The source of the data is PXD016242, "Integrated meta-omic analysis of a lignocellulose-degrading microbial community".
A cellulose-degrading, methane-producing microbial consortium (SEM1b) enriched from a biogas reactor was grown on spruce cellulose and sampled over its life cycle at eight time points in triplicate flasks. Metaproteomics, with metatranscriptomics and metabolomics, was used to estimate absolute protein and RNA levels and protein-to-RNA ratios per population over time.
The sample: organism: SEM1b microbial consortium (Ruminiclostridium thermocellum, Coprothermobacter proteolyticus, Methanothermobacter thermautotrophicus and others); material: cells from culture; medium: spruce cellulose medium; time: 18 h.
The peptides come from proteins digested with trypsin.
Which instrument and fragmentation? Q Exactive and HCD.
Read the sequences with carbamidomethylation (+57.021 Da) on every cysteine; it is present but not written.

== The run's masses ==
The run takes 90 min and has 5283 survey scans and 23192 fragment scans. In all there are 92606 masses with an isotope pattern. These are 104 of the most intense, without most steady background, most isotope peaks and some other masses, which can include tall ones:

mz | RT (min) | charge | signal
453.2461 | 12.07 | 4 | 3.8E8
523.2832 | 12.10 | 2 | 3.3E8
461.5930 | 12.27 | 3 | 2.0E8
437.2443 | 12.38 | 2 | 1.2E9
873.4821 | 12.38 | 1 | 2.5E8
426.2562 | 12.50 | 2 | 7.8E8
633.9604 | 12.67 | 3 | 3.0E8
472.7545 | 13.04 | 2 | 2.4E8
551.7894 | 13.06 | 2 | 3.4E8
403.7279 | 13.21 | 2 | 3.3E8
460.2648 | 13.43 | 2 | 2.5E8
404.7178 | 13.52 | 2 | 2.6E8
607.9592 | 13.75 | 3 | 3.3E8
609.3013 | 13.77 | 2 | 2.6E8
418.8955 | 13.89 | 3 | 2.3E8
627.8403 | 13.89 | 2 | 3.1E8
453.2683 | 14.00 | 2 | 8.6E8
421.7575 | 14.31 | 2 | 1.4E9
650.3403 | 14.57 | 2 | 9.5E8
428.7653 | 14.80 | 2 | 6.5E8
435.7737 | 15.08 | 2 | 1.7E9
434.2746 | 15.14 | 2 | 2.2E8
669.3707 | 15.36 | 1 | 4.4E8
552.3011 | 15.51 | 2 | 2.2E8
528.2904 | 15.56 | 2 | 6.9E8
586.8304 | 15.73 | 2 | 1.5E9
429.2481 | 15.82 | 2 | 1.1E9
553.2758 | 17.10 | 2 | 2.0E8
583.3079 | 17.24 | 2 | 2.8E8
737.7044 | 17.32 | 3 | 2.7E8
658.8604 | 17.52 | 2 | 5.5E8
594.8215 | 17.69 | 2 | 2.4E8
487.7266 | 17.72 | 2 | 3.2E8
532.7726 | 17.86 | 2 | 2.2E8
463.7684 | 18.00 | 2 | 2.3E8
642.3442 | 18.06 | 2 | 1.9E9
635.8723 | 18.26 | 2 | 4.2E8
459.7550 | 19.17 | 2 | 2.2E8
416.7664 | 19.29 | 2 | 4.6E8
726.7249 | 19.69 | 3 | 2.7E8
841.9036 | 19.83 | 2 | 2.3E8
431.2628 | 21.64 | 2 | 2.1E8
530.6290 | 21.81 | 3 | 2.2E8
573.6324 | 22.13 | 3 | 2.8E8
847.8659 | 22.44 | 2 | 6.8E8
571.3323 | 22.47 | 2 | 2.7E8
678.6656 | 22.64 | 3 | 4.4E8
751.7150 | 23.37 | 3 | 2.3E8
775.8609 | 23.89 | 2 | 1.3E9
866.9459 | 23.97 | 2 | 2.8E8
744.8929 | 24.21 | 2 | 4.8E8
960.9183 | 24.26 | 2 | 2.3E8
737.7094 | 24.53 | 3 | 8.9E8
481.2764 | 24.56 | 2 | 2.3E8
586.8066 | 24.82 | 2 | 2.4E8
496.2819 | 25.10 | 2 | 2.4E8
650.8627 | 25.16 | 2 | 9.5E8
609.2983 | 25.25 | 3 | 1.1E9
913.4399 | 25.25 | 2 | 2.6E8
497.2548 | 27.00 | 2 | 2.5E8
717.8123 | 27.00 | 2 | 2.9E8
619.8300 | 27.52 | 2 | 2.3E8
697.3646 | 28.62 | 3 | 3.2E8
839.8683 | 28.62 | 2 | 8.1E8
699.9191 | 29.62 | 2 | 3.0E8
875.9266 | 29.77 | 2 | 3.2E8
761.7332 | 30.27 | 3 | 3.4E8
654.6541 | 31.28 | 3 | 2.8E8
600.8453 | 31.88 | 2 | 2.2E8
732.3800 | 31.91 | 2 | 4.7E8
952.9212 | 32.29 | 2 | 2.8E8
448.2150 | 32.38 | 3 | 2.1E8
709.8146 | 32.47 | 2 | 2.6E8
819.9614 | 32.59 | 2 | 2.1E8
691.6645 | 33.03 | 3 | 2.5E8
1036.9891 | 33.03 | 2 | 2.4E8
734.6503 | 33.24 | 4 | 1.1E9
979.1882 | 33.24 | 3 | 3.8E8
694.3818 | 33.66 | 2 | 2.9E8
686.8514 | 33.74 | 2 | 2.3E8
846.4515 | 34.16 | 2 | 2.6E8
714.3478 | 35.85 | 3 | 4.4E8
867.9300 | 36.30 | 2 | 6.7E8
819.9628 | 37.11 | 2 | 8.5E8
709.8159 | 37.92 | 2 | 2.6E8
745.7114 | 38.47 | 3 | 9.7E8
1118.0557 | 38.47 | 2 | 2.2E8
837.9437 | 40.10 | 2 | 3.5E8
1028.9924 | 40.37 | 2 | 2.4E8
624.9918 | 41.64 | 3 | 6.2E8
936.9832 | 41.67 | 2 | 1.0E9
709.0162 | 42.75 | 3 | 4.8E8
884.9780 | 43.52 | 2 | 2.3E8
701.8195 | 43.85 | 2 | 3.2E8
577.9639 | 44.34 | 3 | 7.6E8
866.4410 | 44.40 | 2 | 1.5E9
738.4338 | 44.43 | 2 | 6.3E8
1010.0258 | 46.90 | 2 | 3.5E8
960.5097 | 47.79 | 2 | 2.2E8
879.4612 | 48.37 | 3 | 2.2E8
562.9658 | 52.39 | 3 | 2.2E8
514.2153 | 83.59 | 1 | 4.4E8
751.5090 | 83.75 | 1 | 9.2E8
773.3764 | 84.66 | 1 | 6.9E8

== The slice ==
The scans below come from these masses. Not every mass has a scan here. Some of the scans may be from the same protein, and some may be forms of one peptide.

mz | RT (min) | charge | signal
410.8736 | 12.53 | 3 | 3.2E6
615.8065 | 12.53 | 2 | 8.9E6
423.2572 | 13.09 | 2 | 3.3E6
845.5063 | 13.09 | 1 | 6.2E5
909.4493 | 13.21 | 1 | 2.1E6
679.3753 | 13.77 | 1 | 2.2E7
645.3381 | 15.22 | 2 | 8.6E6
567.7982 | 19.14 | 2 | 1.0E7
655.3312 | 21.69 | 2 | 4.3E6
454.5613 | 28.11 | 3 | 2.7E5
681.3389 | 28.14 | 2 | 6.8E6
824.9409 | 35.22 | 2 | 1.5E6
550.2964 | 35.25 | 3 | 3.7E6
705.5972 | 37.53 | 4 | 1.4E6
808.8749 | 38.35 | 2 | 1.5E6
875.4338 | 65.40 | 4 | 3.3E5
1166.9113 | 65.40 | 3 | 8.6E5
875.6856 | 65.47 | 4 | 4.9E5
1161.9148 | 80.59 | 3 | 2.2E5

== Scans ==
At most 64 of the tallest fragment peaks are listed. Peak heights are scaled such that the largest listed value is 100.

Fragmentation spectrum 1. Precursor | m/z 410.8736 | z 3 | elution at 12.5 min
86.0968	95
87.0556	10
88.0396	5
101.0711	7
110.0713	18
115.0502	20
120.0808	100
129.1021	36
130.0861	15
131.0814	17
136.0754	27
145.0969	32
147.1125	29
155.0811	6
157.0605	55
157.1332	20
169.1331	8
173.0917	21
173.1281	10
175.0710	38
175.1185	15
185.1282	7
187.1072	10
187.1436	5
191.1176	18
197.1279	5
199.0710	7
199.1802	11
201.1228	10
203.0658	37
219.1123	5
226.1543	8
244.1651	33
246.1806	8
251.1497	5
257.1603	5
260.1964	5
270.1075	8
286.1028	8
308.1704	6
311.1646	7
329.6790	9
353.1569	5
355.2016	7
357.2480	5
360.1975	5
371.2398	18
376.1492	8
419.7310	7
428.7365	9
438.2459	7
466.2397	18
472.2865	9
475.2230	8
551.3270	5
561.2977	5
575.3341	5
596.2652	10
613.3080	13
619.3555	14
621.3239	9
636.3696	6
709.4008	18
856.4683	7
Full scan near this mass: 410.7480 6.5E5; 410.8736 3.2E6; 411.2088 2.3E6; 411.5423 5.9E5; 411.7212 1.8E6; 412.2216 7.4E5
What each peak is: immonium L/I at 86.10, immonium D at 88.04, immonium H at 110.07, immonium F at 120.08, y1-H2O at 129.10, y1-NH3 at 130.09, TA-CO internal at 145.10, y1 at 147.11, TA-H2O internal at 155.08, TA internal at 173.09, a2 at 175.07, AF-CO internal at 191.12, b2 at 203.07, AF internal at 219.11, y2-H2O at 226.15, y2 at 244.17, HL internal at 251.15, b3-H2O at 286.10, GHL internal at 308.17, GTGH internal at 353.16, y7++ at 355.20, y3 at 357.25, y8-H2O++ at 419.73, y8++ at 428.74, y5 at 551.33, y7 at 709.40, y8 at 856.47
Rank 1: SDTAFGTGHLPK (99%)
Protein: Serine--tRNA ligase (serS, B5Y8D8, Coprothermobacter proteolyticus)

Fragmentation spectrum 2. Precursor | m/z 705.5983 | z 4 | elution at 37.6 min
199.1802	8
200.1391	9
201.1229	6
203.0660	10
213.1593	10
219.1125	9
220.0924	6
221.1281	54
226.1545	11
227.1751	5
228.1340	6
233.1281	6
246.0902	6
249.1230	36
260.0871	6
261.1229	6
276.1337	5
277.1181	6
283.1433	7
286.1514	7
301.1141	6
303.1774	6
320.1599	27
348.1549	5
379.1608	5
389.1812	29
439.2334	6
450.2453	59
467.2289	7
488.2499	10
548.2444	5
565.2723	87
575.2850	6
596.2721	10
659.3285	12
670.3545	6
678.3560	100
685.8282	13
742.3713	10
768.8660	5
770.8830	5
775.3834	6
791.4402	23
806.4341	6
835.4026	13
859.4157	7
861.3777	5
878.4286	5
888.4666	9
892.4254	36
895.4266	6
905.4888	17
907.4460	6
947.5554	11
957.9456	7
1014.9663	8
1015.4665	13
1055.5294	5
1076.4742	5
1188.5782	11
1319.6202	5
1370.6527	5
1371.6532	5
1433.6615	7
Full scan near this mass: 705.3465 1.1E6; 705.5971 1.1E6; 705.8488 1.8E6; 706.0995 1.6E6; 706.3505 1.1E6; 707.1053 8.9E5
What each peak is: IL-CO internal at 199.18, NI-CO internal at 200.14, FA internal at 219.11, a2 at 221.13, PK internal at 226.15, IL internal at 227.18, NI internal at 228.13, NM internal at 246.09, b2 at 249.12, FQ internal at 276.13, FE internal at 277.12, y4++ at 283.14, y2-NH3 at 286.15, GEN internal at 301.11, y2 at 303.18, b3 at 320.16, AFE internal at 348.15, a4 at 439.23, y3 at 450.25, b4 at 467.23, y4-NH3 at 548.24, y4 at 565.27, b5 at 596.27, y5 at 678.36, b11++ at 685.83, b12++ at 742.37, b13++ at 770.88, PKPHWE internal at 775.38, y6 at 791.44, b14++ at 835.40, b15++ at 892.43, y7 at 905.49, b16++ at 957.95, b17++ at 1014.97, b17++ iso1 at 1015.47, b9 at 1055.53, b11 at 1370.65, b11 iso1 at 1371.65
Rank 1: TFAFEPKPHWEIGENMNILDFQR (99%)
Protein: Serine--tRNA ligase (serS, B5Y8D8, Coprothermobacter proteolyticus)

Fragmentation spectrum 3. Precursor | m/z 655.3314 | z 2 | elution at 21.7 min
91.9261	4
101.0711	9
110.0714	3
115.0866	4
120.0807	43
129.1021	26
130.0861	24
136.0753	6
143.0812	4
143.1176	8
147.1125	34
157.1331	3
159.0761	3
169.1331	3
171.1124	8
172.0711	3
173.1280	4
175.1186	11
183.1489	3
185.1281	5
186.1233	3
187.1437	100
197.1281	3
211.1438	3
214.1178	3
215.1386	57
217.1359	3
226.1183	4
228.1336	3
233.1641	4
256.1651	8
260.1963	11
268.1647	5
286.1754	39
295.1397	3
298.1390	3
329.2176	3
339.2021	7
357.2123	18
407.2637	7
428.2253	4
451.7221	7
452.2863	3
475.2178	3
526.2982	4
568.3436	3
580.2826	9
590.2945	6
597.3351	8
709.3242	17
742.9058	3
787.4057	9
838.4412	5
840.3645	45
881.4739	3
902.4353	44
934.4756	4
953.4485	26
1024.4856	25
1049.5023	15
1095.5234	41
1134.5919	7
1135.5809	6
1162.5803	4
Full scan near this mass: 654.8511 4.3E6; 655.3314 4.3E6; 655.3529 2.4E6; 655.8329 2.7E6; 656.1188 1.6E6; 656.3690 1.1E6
What each peak is: immonium Q at 101.07, AA-CO internal at 115.09, immonium Y at 136.08, AA internal at 143.08, LA-CO internal at 157.13, y1 at 175.12, LA internal at 185.13, a2 at 187.14, b2-H2O at 197.13, b2 at 215.14, LAA internal at 256.17, b3-H2O at 268.16, b3 at 286.18, a4 at 329.22, b4-H2O at 339.20, b4 at 357.21, b5-H2O at 452.29, y4 at 580.28, y5 at 709.32, y6 at 840.36, y7 at 953.45, y8 at 1024.49, y9 at 1095.52
Rank 1: TLAAIMENYQR (99%)
Protein: Serine--tRNA ligase (serS, B5Y8D8, Coprothermobacter proteolyticus)

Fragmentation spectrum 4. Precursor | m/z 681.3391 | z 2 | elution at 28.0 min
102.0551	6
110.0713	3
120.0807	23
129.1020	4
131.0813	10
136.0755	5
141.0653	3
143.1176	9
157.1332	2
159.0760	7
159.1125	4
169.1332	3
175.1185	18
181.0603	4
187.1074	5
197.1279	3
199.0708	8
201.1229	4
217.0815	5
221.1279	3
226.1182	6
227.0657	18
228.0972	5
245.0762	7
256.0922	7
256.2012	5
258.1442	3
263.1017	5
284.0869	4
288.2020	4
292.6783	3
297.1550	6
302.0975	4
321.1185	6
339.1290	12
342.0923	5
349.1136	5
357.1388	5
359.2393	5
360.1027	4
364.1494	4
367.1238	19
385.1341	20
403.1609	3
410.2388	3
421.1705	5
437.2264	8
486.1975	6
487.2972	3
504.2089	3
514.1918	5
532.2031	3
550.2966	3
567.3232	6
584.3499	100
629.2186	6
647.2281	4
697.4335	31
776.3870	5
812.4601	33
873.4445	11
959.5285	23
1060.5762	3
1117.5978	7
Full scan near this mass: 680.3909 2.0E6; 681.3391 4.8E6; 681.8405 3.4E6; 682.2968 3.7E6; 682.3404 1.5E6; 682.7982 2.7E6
What each peak is: a1 at 102.06, immonium F at 120.08, GT-CO internal at 131.08, GT-H2O internal at 141.07, GT internal at 159.08, y1 at 175.12, a2 at 217.08, PQ internal at 226.12, b2-H2O at 227.07, b2 at 245.08, FD internal at 263.10, b3-H2O at 284.09, y2 at 288.20, PQA internal at 297.16, b3 at 302.10, y3 at 359.24, TFD internal at 364.15, b4-H2O at 385.13, IPQA internal at 410.24, DGTF internal at 421.17, y4 at 487.30, b5-H2O at 532.20, y10-H2O++ at 550.30, y5-NH3 at 567.32, y5 at 584.35, b6-H2O at 647.23, y6 at 697.43, y7 at 812.46, y8 at 959.53, y9 at 1060.58, y10 at 1117.60
Rank 1: EDGTFDIPQALR (99%)
Protein: Serine--tRNA ligase (serS, B5Y8D8, Coprothermobacter proteolyticus)

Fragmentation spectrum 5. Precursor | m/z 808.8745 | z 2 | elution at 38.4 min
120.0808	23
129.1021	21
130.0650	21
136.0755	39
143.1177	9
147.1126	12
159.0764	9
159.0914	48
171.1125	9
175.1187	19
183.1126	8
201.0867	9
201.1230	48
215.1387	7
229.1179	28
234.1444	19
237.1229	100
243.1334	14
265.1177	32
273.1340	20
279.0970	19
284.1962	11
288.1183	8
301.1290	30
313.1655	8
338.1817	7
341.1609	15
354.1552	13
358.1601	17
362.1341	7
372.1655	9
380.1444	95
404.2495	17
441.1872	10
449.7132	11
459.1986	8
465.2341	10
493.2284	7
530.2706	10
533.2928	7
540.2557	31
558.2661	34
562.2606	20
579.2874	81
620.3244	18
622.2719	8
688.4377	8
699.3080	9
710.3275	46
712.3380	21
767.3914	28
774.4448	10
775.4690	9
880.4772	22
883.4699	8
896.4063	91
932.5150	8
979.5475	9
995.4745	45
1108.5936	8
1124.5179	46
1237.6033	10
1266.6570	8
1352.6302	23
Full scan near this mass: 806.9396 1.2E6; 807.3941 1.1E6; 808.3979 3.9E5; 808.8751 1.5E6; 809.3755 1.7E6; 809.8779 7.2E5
What each peak is: immonium Y at 136.08, immonium W at 159.09, y1 at 175.12, DI-CO internal at 201.12, IE-CO internal at 215.14, DI internal at 229.12, a2 at 237.12, IE internal at 243.13, b2 at 265.12, YD internal at 279.10, DIE internal at 358.16, b3-H2O at 362.13, b3 at 380.14, a4 at 465.23, b4 at 493.23, y5-NH3 at 562.26, y5 at 579.29, b5 at 622.27, y6 at 710.33, y7 at 896.41, y8 at 995.47, y9 at 1124.52, y10 at 1237.60, y11 at 1352.63
Rank 1: TYDIEVWMPSYGR (90%); alternatively TYDLEVWMPSYGR (10%)
Protein: Serine--tRNA ligase (serS, B5Y8D8, Coprothermobacter proteolyticus)

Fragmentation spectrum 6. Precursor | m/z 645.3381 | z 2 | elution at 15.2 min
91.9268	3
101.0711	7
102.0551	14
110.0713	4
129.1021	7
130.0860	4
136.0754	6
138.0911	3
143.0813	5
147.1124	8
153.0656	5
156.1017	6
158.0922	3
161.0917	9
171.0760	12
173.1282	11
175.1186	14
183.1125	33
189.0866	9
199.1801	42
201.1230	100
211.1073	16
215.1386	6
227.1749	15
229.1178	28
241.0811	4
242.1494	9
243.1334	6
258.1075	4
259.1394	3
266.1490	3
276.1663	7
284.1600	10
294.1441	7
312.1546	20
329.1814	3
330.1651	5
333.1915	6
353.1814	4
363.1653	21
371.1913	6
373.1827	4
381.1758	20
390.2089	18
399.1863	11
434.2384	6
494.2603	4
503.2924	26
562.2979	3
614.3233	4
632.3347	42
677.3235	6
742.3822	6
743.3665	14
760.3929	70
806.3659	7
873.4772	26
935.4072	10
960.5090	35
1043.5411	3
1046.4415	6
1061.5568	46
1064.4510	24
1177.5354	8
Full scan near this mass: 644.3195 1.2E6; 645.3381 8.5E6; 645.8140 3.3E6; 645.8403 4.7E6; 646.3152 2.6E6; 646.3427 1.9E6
What each peak is: immonium Q at 101.07, a1 at 102.06, y1-NH3 at 158.09, TS-CO internal at 161.09, TS-H2O internal at 171.08, y1 at 175.12, TS internal at 189.09, a2 at 201.12, b2-H2O at 211.11, EL-CO internal at 215.14, b2 at 229.12, LQ internal at 242.15, EL internal at 243.13, QE internal at 258.11, y2-NH3 at 259.14, y2 at 276.17, b3-H2O at 312.15, SLQ internal at 329.18, b3 at 330.17, LQE-H2O internal at 353.18, LQE internal at 371.19, y3-NH3 at 373.18, y3 at 390.21, b4-H2O at 399.19, y4 at 503.29, y5-H2O at 614.32, y5 at 632.33, y6-H2O at 742.38, y6-NH3 at 743.37, y6 at 760.39, y7 at 873.48, y8 at 960.51, y9-H2O at 1043.54, y9 at 1061.56
Rank 1: EVTSLQELNTR (99%)
Protein: Serine--tRNA ligase (serS, B5Y8D8, Coprothermobacter proteolyticus)

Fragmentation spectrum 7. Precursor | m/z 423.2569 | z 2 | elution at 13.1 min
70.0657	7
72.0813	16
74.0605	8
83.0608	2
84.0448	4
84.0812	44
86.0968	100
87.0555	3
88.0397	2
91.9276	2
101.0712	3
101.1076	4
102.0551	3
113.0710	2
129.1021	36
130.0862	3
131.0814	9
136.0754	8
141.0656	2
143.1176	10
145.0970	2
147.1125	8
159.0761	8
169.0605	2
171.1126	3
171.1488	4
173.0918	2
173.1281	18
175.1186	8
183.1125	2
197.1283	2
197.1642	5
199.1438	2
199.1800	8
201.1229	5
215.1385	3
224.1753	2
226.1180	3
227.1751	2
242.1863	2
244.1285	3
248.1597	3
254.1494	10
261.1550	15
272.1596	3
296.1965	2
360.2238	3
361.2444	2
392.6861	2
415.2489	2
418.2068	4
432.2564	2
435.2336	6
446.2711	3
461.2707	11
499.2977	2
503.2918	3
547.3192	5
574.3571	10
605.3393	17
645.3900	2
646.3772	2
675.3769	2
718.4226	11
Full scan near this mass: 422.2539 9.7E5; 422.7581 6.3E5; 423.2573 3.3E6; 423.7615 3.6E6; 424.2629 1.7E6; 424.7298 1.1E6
What each peak is: immonium V at 72.08, immonium T at 74.06, immonium K-NH3 at 84.08, immonium L/I at 86.10, immonium N at 87.06, immonium K at 101.11, y1-H2O at 129.10, y1-NH3 at 130.09, a2 at 131.08, b2-H2O at 141.07, y1 at 147.11, b2 at 159.08, TV-CO internal at 173.13, TV-H2O internal at 183.11, LT-H2O internal at 197.13, LL-CO internal at 199.18, TV internal at 201.12, LT internal at 215.14, LL internal at 227.18, y2-NH3 at 244.13, b3-H2O at 254.15, y2 at 261.16, b3 at 272.16, y3 at 360.22, y4 at 461.27, y5 at 574.36
Rank 1: SALLTVNK (90%)
Protein: L-cystine transport system permease protein TcyL (tcyL2, L7VR18, Thermoclostridium stercorarium)

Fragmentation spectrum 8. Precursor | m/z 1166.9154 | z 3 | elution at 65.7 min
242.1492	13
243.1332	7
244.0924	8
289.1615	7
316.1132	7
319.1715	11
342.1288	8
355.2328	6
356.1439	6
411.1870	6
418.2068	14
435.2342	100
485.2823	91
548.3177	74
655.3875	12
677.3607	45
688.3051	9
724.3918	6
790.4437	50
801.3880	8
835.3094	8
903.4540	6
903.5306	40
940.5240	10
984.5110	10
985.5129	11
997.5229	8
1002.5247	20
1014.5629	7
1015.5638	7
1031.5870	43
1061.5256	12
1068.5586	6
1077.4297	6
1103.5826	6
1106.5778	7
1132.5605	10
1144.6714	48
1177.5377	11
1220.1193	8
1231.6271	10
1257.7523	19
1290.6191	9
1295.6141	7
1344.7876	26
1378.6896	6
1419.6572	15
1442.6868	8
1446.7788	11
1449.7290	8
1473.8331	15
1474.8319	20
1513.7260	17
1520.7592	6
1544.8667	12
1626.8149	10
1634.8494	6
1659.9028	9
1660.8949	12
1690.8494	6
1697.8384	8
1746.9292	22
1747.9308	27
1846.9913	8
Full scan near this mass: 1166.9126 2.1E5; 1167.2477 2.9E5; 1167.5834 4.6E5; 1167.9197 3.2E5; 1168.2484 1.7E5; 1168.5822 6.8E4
What each peak is: LQ internal at 242.15, EL internal at 243.13, NE internal at 244.09, DAE internal at 316.11, PED internal at 342.13, ILQ internal at 355.23, y3-NH3 at 418.21, y3 at 435.23, y4 at 548.32, y5 at 677.36, y6 at 790.44, y7 at 903.53, y8-NH3 at 1014.56, y8-NH3 iso1 at 1015.56, y8 at 1031.59, y9 at 1144.67, b10 at 1177.54, y10 at 1257.75, b11 at 1290.62, y11 at 1344.79, b12 at 1419.66, y12 at 1473.83, y12 iso1 at 1474.83, y13 at 1544.87, y14 at 1659.90, y14 iso1 at 1660.89, y15 at 1746.93, y15 iso1 at 1747.93
Rank 1: ITKPEDSYNELESM(+15.99)VSDAESILQLLELPYR (99%)
Protein: Serine--tRNA ligase (serS, B5Y8D8, Coprothermobacter proteolyticus)

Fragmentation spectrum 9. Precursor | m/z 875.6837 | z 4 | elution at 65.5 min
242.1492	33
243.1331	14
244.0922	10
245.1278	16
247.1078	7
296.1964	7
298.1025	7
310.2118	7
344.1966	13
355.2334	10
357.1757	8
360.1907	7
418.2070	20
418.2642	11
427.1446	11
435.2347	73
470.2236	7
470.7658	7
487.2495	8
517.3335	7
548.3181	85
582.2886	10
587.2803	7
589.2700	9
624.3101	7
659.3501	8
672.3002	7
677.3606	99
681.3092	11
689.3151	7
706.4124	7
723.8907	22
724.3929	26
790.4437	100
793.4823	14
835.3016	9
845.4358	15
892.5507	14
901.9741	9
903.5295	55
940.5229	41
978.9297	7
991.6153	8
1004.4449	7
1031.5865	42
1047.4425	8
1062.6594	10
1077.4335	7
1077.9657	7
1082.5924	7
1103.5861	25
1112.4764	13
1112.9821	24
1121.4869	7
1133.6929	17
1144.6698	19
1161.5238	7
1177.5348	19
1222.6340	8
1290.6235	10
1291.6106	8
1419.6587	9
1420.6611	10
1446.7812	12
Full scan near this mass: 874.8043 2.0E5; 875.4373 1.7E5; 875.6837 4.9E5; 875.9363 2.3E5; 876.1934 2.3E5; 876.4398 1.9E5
What each peak is: LQ internal at 242.15, EL internal at 243.13, NE internal at 244.09, ILQ internal at 355.23, NEL internal at 357.18, y3-NH3 at 418.21, y3 at 435.23, KPED internal at 470.22, y4 at 548.32, b10++ at 589.27, y5-H2O at 659.35, y5 at 677.36, y6 at 790.44, y7 at 903.53, b18-H2O++ at 1004.44, y8 at 1031.59, b19++ at 1077.97, b20-H2O++ at 1112.48, b20-NH3++ at 1112.98, b20++ at 1121.49, y9 at 1144.67, b10 at 1177.53, b11 at 1290.62, b12 at 1419.66, b12 iso1 at 1420.66
Rank 1: ITKPEDSYNELESM(+15.99)VSDAESILQLLELPYR at M+1 (90%)
Protein: Serine--tRNA ligase (serS, B5Y8D8, Coprothermobacter proteolyticus)

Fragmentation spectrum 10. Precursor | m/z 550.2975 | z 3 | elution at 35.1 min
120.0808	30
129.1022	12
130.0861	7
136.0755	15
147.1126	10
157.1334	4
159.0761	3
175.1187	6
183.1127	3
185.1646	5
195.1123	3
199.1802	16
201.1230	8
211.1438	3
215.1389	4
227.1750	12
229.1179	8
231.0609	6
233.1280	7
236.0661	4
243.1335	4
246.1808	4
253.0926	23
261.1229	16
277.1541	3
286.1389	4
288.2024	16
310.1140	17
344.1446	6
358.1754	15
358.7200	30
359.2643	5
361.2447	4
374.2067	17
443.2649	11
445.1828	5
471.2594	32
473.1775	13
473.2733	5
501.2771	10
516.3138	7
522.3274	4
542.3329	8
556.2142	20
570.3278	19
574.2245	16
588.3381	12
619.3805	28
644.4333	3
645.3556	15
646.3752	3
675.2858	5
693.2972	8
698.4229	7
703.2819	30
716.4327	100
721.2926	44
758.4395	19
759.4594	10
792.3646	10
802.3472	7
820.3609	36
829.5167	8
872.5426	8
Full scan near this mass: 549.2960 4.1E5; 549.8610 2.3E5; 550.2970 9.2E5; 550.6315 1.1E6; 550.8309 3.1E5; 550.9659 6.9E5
What each peak is: immonium F at 120.08, y1-H2O at 129.10, y1-NH3 at 130.09, immonium Y at 136.08, y1 at 147.11, PP internal at 195.11, IP internal at 211.14, PY-CO internal at 233.13, y2 at 246.18, b2 at 253.09, PY internal at 261.12, YL internal at 277.15, b3 at 310.11, PPY internal at 358.18, y6++ at 358.72, y3 at 359.26, PYL internal at 374.21, a4 at 445.18, IPPY internal at 471.26, b4 at 473.18, PYLV internal at 473.27, y4 at 522.33, b5-H2O at 556.21, PPYLV internal at 570.33, b5 at 574.22, y5 at 619.38, a6 at 693.30, b6-H2O at 703.28, y6 at 716.43, b6 at 721.29, a7 at 792.36, b7-H2O at 802.35, b7 at 820.36, y7 at 829.52
Rank 1: DHGYTFVIPPYLVK (99%)
Protein: Serine--tRNA ligase (serS, B5Y8D8, Coprothermobacter proteolyticus)

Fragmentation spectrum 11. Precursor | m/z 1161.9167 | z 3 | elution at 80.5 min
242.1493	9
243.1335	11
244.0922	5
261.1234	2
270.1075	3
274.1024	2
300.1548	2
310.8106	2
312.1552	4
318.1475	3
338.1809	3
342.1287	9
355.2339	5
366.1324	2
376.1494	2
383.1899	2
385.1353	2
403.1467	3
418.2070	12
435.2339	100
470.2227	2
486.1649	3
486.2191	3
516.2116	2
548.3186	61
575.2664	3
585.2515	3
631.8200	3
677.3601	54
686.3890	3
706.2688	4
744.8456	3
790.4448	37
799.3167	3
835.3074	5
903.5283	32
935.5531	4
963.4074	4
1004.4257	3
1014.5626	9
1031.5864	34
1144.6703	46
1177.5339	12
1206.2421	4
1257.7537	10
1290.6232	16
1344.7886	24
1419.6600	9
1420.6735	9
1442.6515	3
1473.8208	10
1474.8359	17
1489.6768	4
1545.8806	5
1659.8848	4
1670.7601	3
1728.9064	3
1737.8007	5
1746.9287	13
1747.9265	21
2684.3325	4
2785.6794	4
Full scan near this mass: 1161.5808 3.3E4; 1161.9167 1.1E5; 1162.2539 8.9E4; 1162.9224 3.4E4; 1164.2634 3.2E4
What each peak is: LQ internal at 242.15, EL internal at 243.13, NE internal at 244.09, PY internal at 261.12, SDA internal at 274.10, SMV internal at 318.15, y2 at 338.18, PED internal at 342.13, ILQ internal at 355.23, SDAE internal at 403.15, y3-NH3 at 418.21, y3 at 435.23, KPED internal at 470.22, NELE internal at 486.22, y4 at 548.32, y5 at 677.36, PEDSYN internal at 706.27, b13-H2O++ at 744.85, y6 at 790.44, y7 at 903.53, y8-NH3 at 1014.56, y8 at 1031.59, y9 at 1144.67, b10 at 1177.53, y10 at 1257.75, b11 at 1290.62, y11 at 1344.79, b12 at 1419.66, b12 iso1 at 1420.67, y12 at 1473.82, y12 iso1 at 1474.84, b13-NH3 at 1489.68, y14 at 1659.88, y15-H2O at 1728.91, y15 at 1746.93, y15 iso1 at 1747.93
Rank 1: ITKPEDSYNELESMVSDAESILQLLELPYR at M+1 (99%)
Protein: Serine--tRNA ligase (serS, B5Y8D8, Coprothermobacter proteolyticus)

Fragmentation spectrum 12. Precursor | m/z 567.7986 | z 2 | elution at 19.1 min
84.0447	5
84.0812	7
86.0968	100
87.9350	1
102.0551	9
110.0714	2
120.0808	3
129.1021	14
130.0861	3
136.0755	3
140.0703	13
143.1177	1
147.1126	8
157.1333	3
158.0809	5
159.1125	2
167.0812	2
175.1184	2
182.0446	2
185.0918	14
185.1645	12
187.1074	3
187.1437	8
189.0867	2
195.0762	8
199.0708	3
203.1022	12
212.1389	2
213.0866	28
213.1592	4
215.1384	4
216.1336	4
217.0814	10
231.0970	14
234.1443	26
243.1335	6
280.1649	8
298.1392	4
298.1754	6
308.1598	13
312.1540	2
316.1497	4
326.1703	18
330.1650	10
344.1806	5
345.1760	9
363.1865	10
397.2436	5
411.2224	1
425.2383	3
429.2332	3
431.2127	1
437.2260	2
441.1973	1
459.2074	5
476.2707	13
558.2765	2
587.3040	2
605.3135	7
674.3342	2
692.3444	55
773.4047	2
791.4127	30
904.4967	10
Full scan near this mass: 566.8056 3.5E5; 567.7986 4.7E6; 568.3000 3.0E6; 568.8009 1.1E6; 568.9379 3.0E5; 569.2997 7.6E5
What each peak is: immonium E-H2O at 84.04, immonium K-NH3 at 84.08, immonium L/I at 86.10, a1 at 102.06, y1-H2O at 129.10, y1-NH3 at 130.09, y1 at 147.11, VS-CO internal at 159.11, IV-CO internal at 185.16, VS internal at 187.11, TI-CO internal at 187.14, SE-CO internal at 189.09, SE-H2O internal at 199.07, a2 at 203.10, b2-H2O at 213.09, IV internal at 213.16, TI internal at 215.14, y2-H2O at 216.13, SE internal at 217.08, b2 at 231.10, y2 at 234.14, EL internal at 243.13, VSE-H2O internal at 298.14, SEL-H2O internal at 312.15, VSE internal at 316.15, b3-H2O at 326.17, SEL internal at 330.17, b3 at 344.18, y3-H2O at 345.18, y3 at 363.19, b4-H2O at 425.24, IVSE internal at 429.23, SELE internal at 459.21, y4 at 476.27, y5-H2O at 587.30, y5 at 605.31, y6-H2O at 674.33, y6 at 692.34, y7-H2O at 773.40, y7 at 791.41, y8 at 904.50
Rank 1: ETIVSELESK (99%)
Protein: Serine--tRNA ligase (serS, B5Y8D8, Coprothermobacter proteolyticus)

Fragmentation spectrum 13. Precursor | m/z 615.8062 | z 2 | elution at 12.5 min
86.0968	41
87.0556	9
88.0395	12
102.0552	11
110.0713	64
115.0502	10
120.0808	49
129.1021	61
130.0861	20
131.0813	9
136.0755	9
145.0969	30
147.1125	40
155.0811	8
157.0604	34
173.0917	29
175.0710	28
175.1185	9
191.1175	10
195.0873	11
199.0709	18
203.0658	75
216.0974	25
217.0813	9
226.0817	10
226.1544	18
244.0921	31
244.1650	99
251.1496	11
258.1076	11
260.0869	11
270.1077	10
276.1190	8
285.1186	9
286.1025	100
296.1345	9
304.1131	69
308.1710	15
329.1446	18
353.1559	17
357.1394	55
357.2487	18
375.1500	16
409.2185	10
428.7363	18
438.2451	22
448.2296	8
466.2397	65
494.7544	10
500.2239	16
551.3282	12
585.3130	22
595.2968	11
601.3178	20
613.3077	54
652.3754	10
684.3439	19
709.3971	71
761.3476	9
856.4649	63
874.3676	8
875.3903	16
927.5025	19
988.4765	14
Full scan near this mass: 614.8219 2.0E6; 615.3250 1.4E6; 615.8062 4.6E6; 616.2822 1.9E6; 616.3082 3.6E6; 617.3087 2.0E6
The same neutral mass as scan 1, at another charge and at about the same time. The peaks in common include that scan's b2, y1, y2, y3, y5, y7, y8 and y8++.
What each peak is: immonium L/I at 86.10, immonium D at 88.04, immonium H at 110.07, immonium F at 120.08, y1-H2O at 129.10, y1-NH3 at 130.09, TA-CO internal at 145.10, y1 at 147.11, TA-H2O internal at 155.08, TA internal at 173.09, a2 at 175.07, GH internal at 195.09, DT-H2O internal at 199.07, b2 at 203.07, GTG internal at 216.10, DT internal at 217.08, y2-H2O at 226.15, y2 at 244.17, HL internal at 251.15, a3 at 276.12, b3-H2O at 286.10, TGH internal at 296.13, b3 at 304.11, GHL internal at 308.17, GTGH internal at 353.16, b4-H2O at 357.14, y3 at 357.25, b4 at 375.15, TGHL internal at 409.22, y8++ at 428.74, y5 at 551.33, y6 at 652.38, y7 at 709.40, y8 at 856.46, b9 at 874.37, y9 at 927.50
Rank 1: SDTAFGTGHLPK (90%)
Protein: Serine--tRNA ligase (serS, B5Y8D8, Coprothermobacter proteolyticus)
Probably co-isolated: NEINCPDLEK (2+, m/z 616.28): b2 at 244.09, y5 at 601.32, y6 at 761.35, y7 at 875.39, y8 at 988.48

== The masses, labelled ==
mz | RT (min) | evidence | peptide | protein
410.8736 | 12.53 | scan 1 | SDTAFGTGHLPK | serS
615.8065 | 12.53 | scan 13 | SDTAFGTGHLPK | serS
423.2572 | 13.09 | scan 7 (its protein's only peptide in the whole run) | SALLTVNK | tcyL2 (rests on one peptide)
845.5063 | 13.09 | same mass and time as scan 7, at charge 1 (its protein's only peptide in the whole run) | SALLTVNK | tcyL2 (rests on one peptide)
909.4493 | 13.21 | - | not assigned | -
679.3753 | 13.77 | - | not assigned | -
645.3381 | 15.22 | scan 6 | EVTSLQELNTR | serS
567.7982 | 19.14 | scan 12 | ETIVSELESK | serS
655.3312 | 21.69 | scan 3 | TLAAIMENYQR | serS
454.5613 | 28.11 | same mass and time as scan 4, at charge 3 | EDGTFDIPQALR | serS
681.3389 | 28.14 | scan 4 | EDGTFDIPQALR | serS
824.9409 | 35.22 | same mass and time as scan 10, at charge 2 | DHGYTFVIPPYLVK | serS
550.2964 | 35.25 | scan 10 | DHGYTFVIPPYLVK | serS
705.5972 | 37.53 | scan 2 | TFAFEPKPHWEIGENMNILDFQR | serS
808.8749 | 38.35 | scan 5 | TYDIEVWMPSYGR | serS
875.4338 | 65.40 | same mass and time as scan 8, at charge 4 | ITKPEDSYNELESM(+15.99)VSDAESILQLLELPYR | serS
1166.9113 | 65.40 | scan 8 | ITKPEDSYNELESM(+15.99)VSDAESILQLLELPYR | serS
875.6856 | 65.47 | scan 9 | ITKPEDSYNELESM(+15.99)VSDAESILQLLELPYR at M+1 | serS
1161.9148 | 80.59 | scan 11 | ITKPEDSYNELESMVSDAESILQLLELPYR at M+1 | serS

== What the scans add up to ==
- Scans 1, 2, 3, 4, 5, 6, 8, 9, 10, 11, 12 and 13: 9 peptides of Serine--tRNA ligase (serS, B5Y8D8, Coprothermobacter proteolyticus). These scans cover residues 41-51, 87-96, 132-154, 188-213, 289-318, 334-346 and 391-413 of its 418 residues.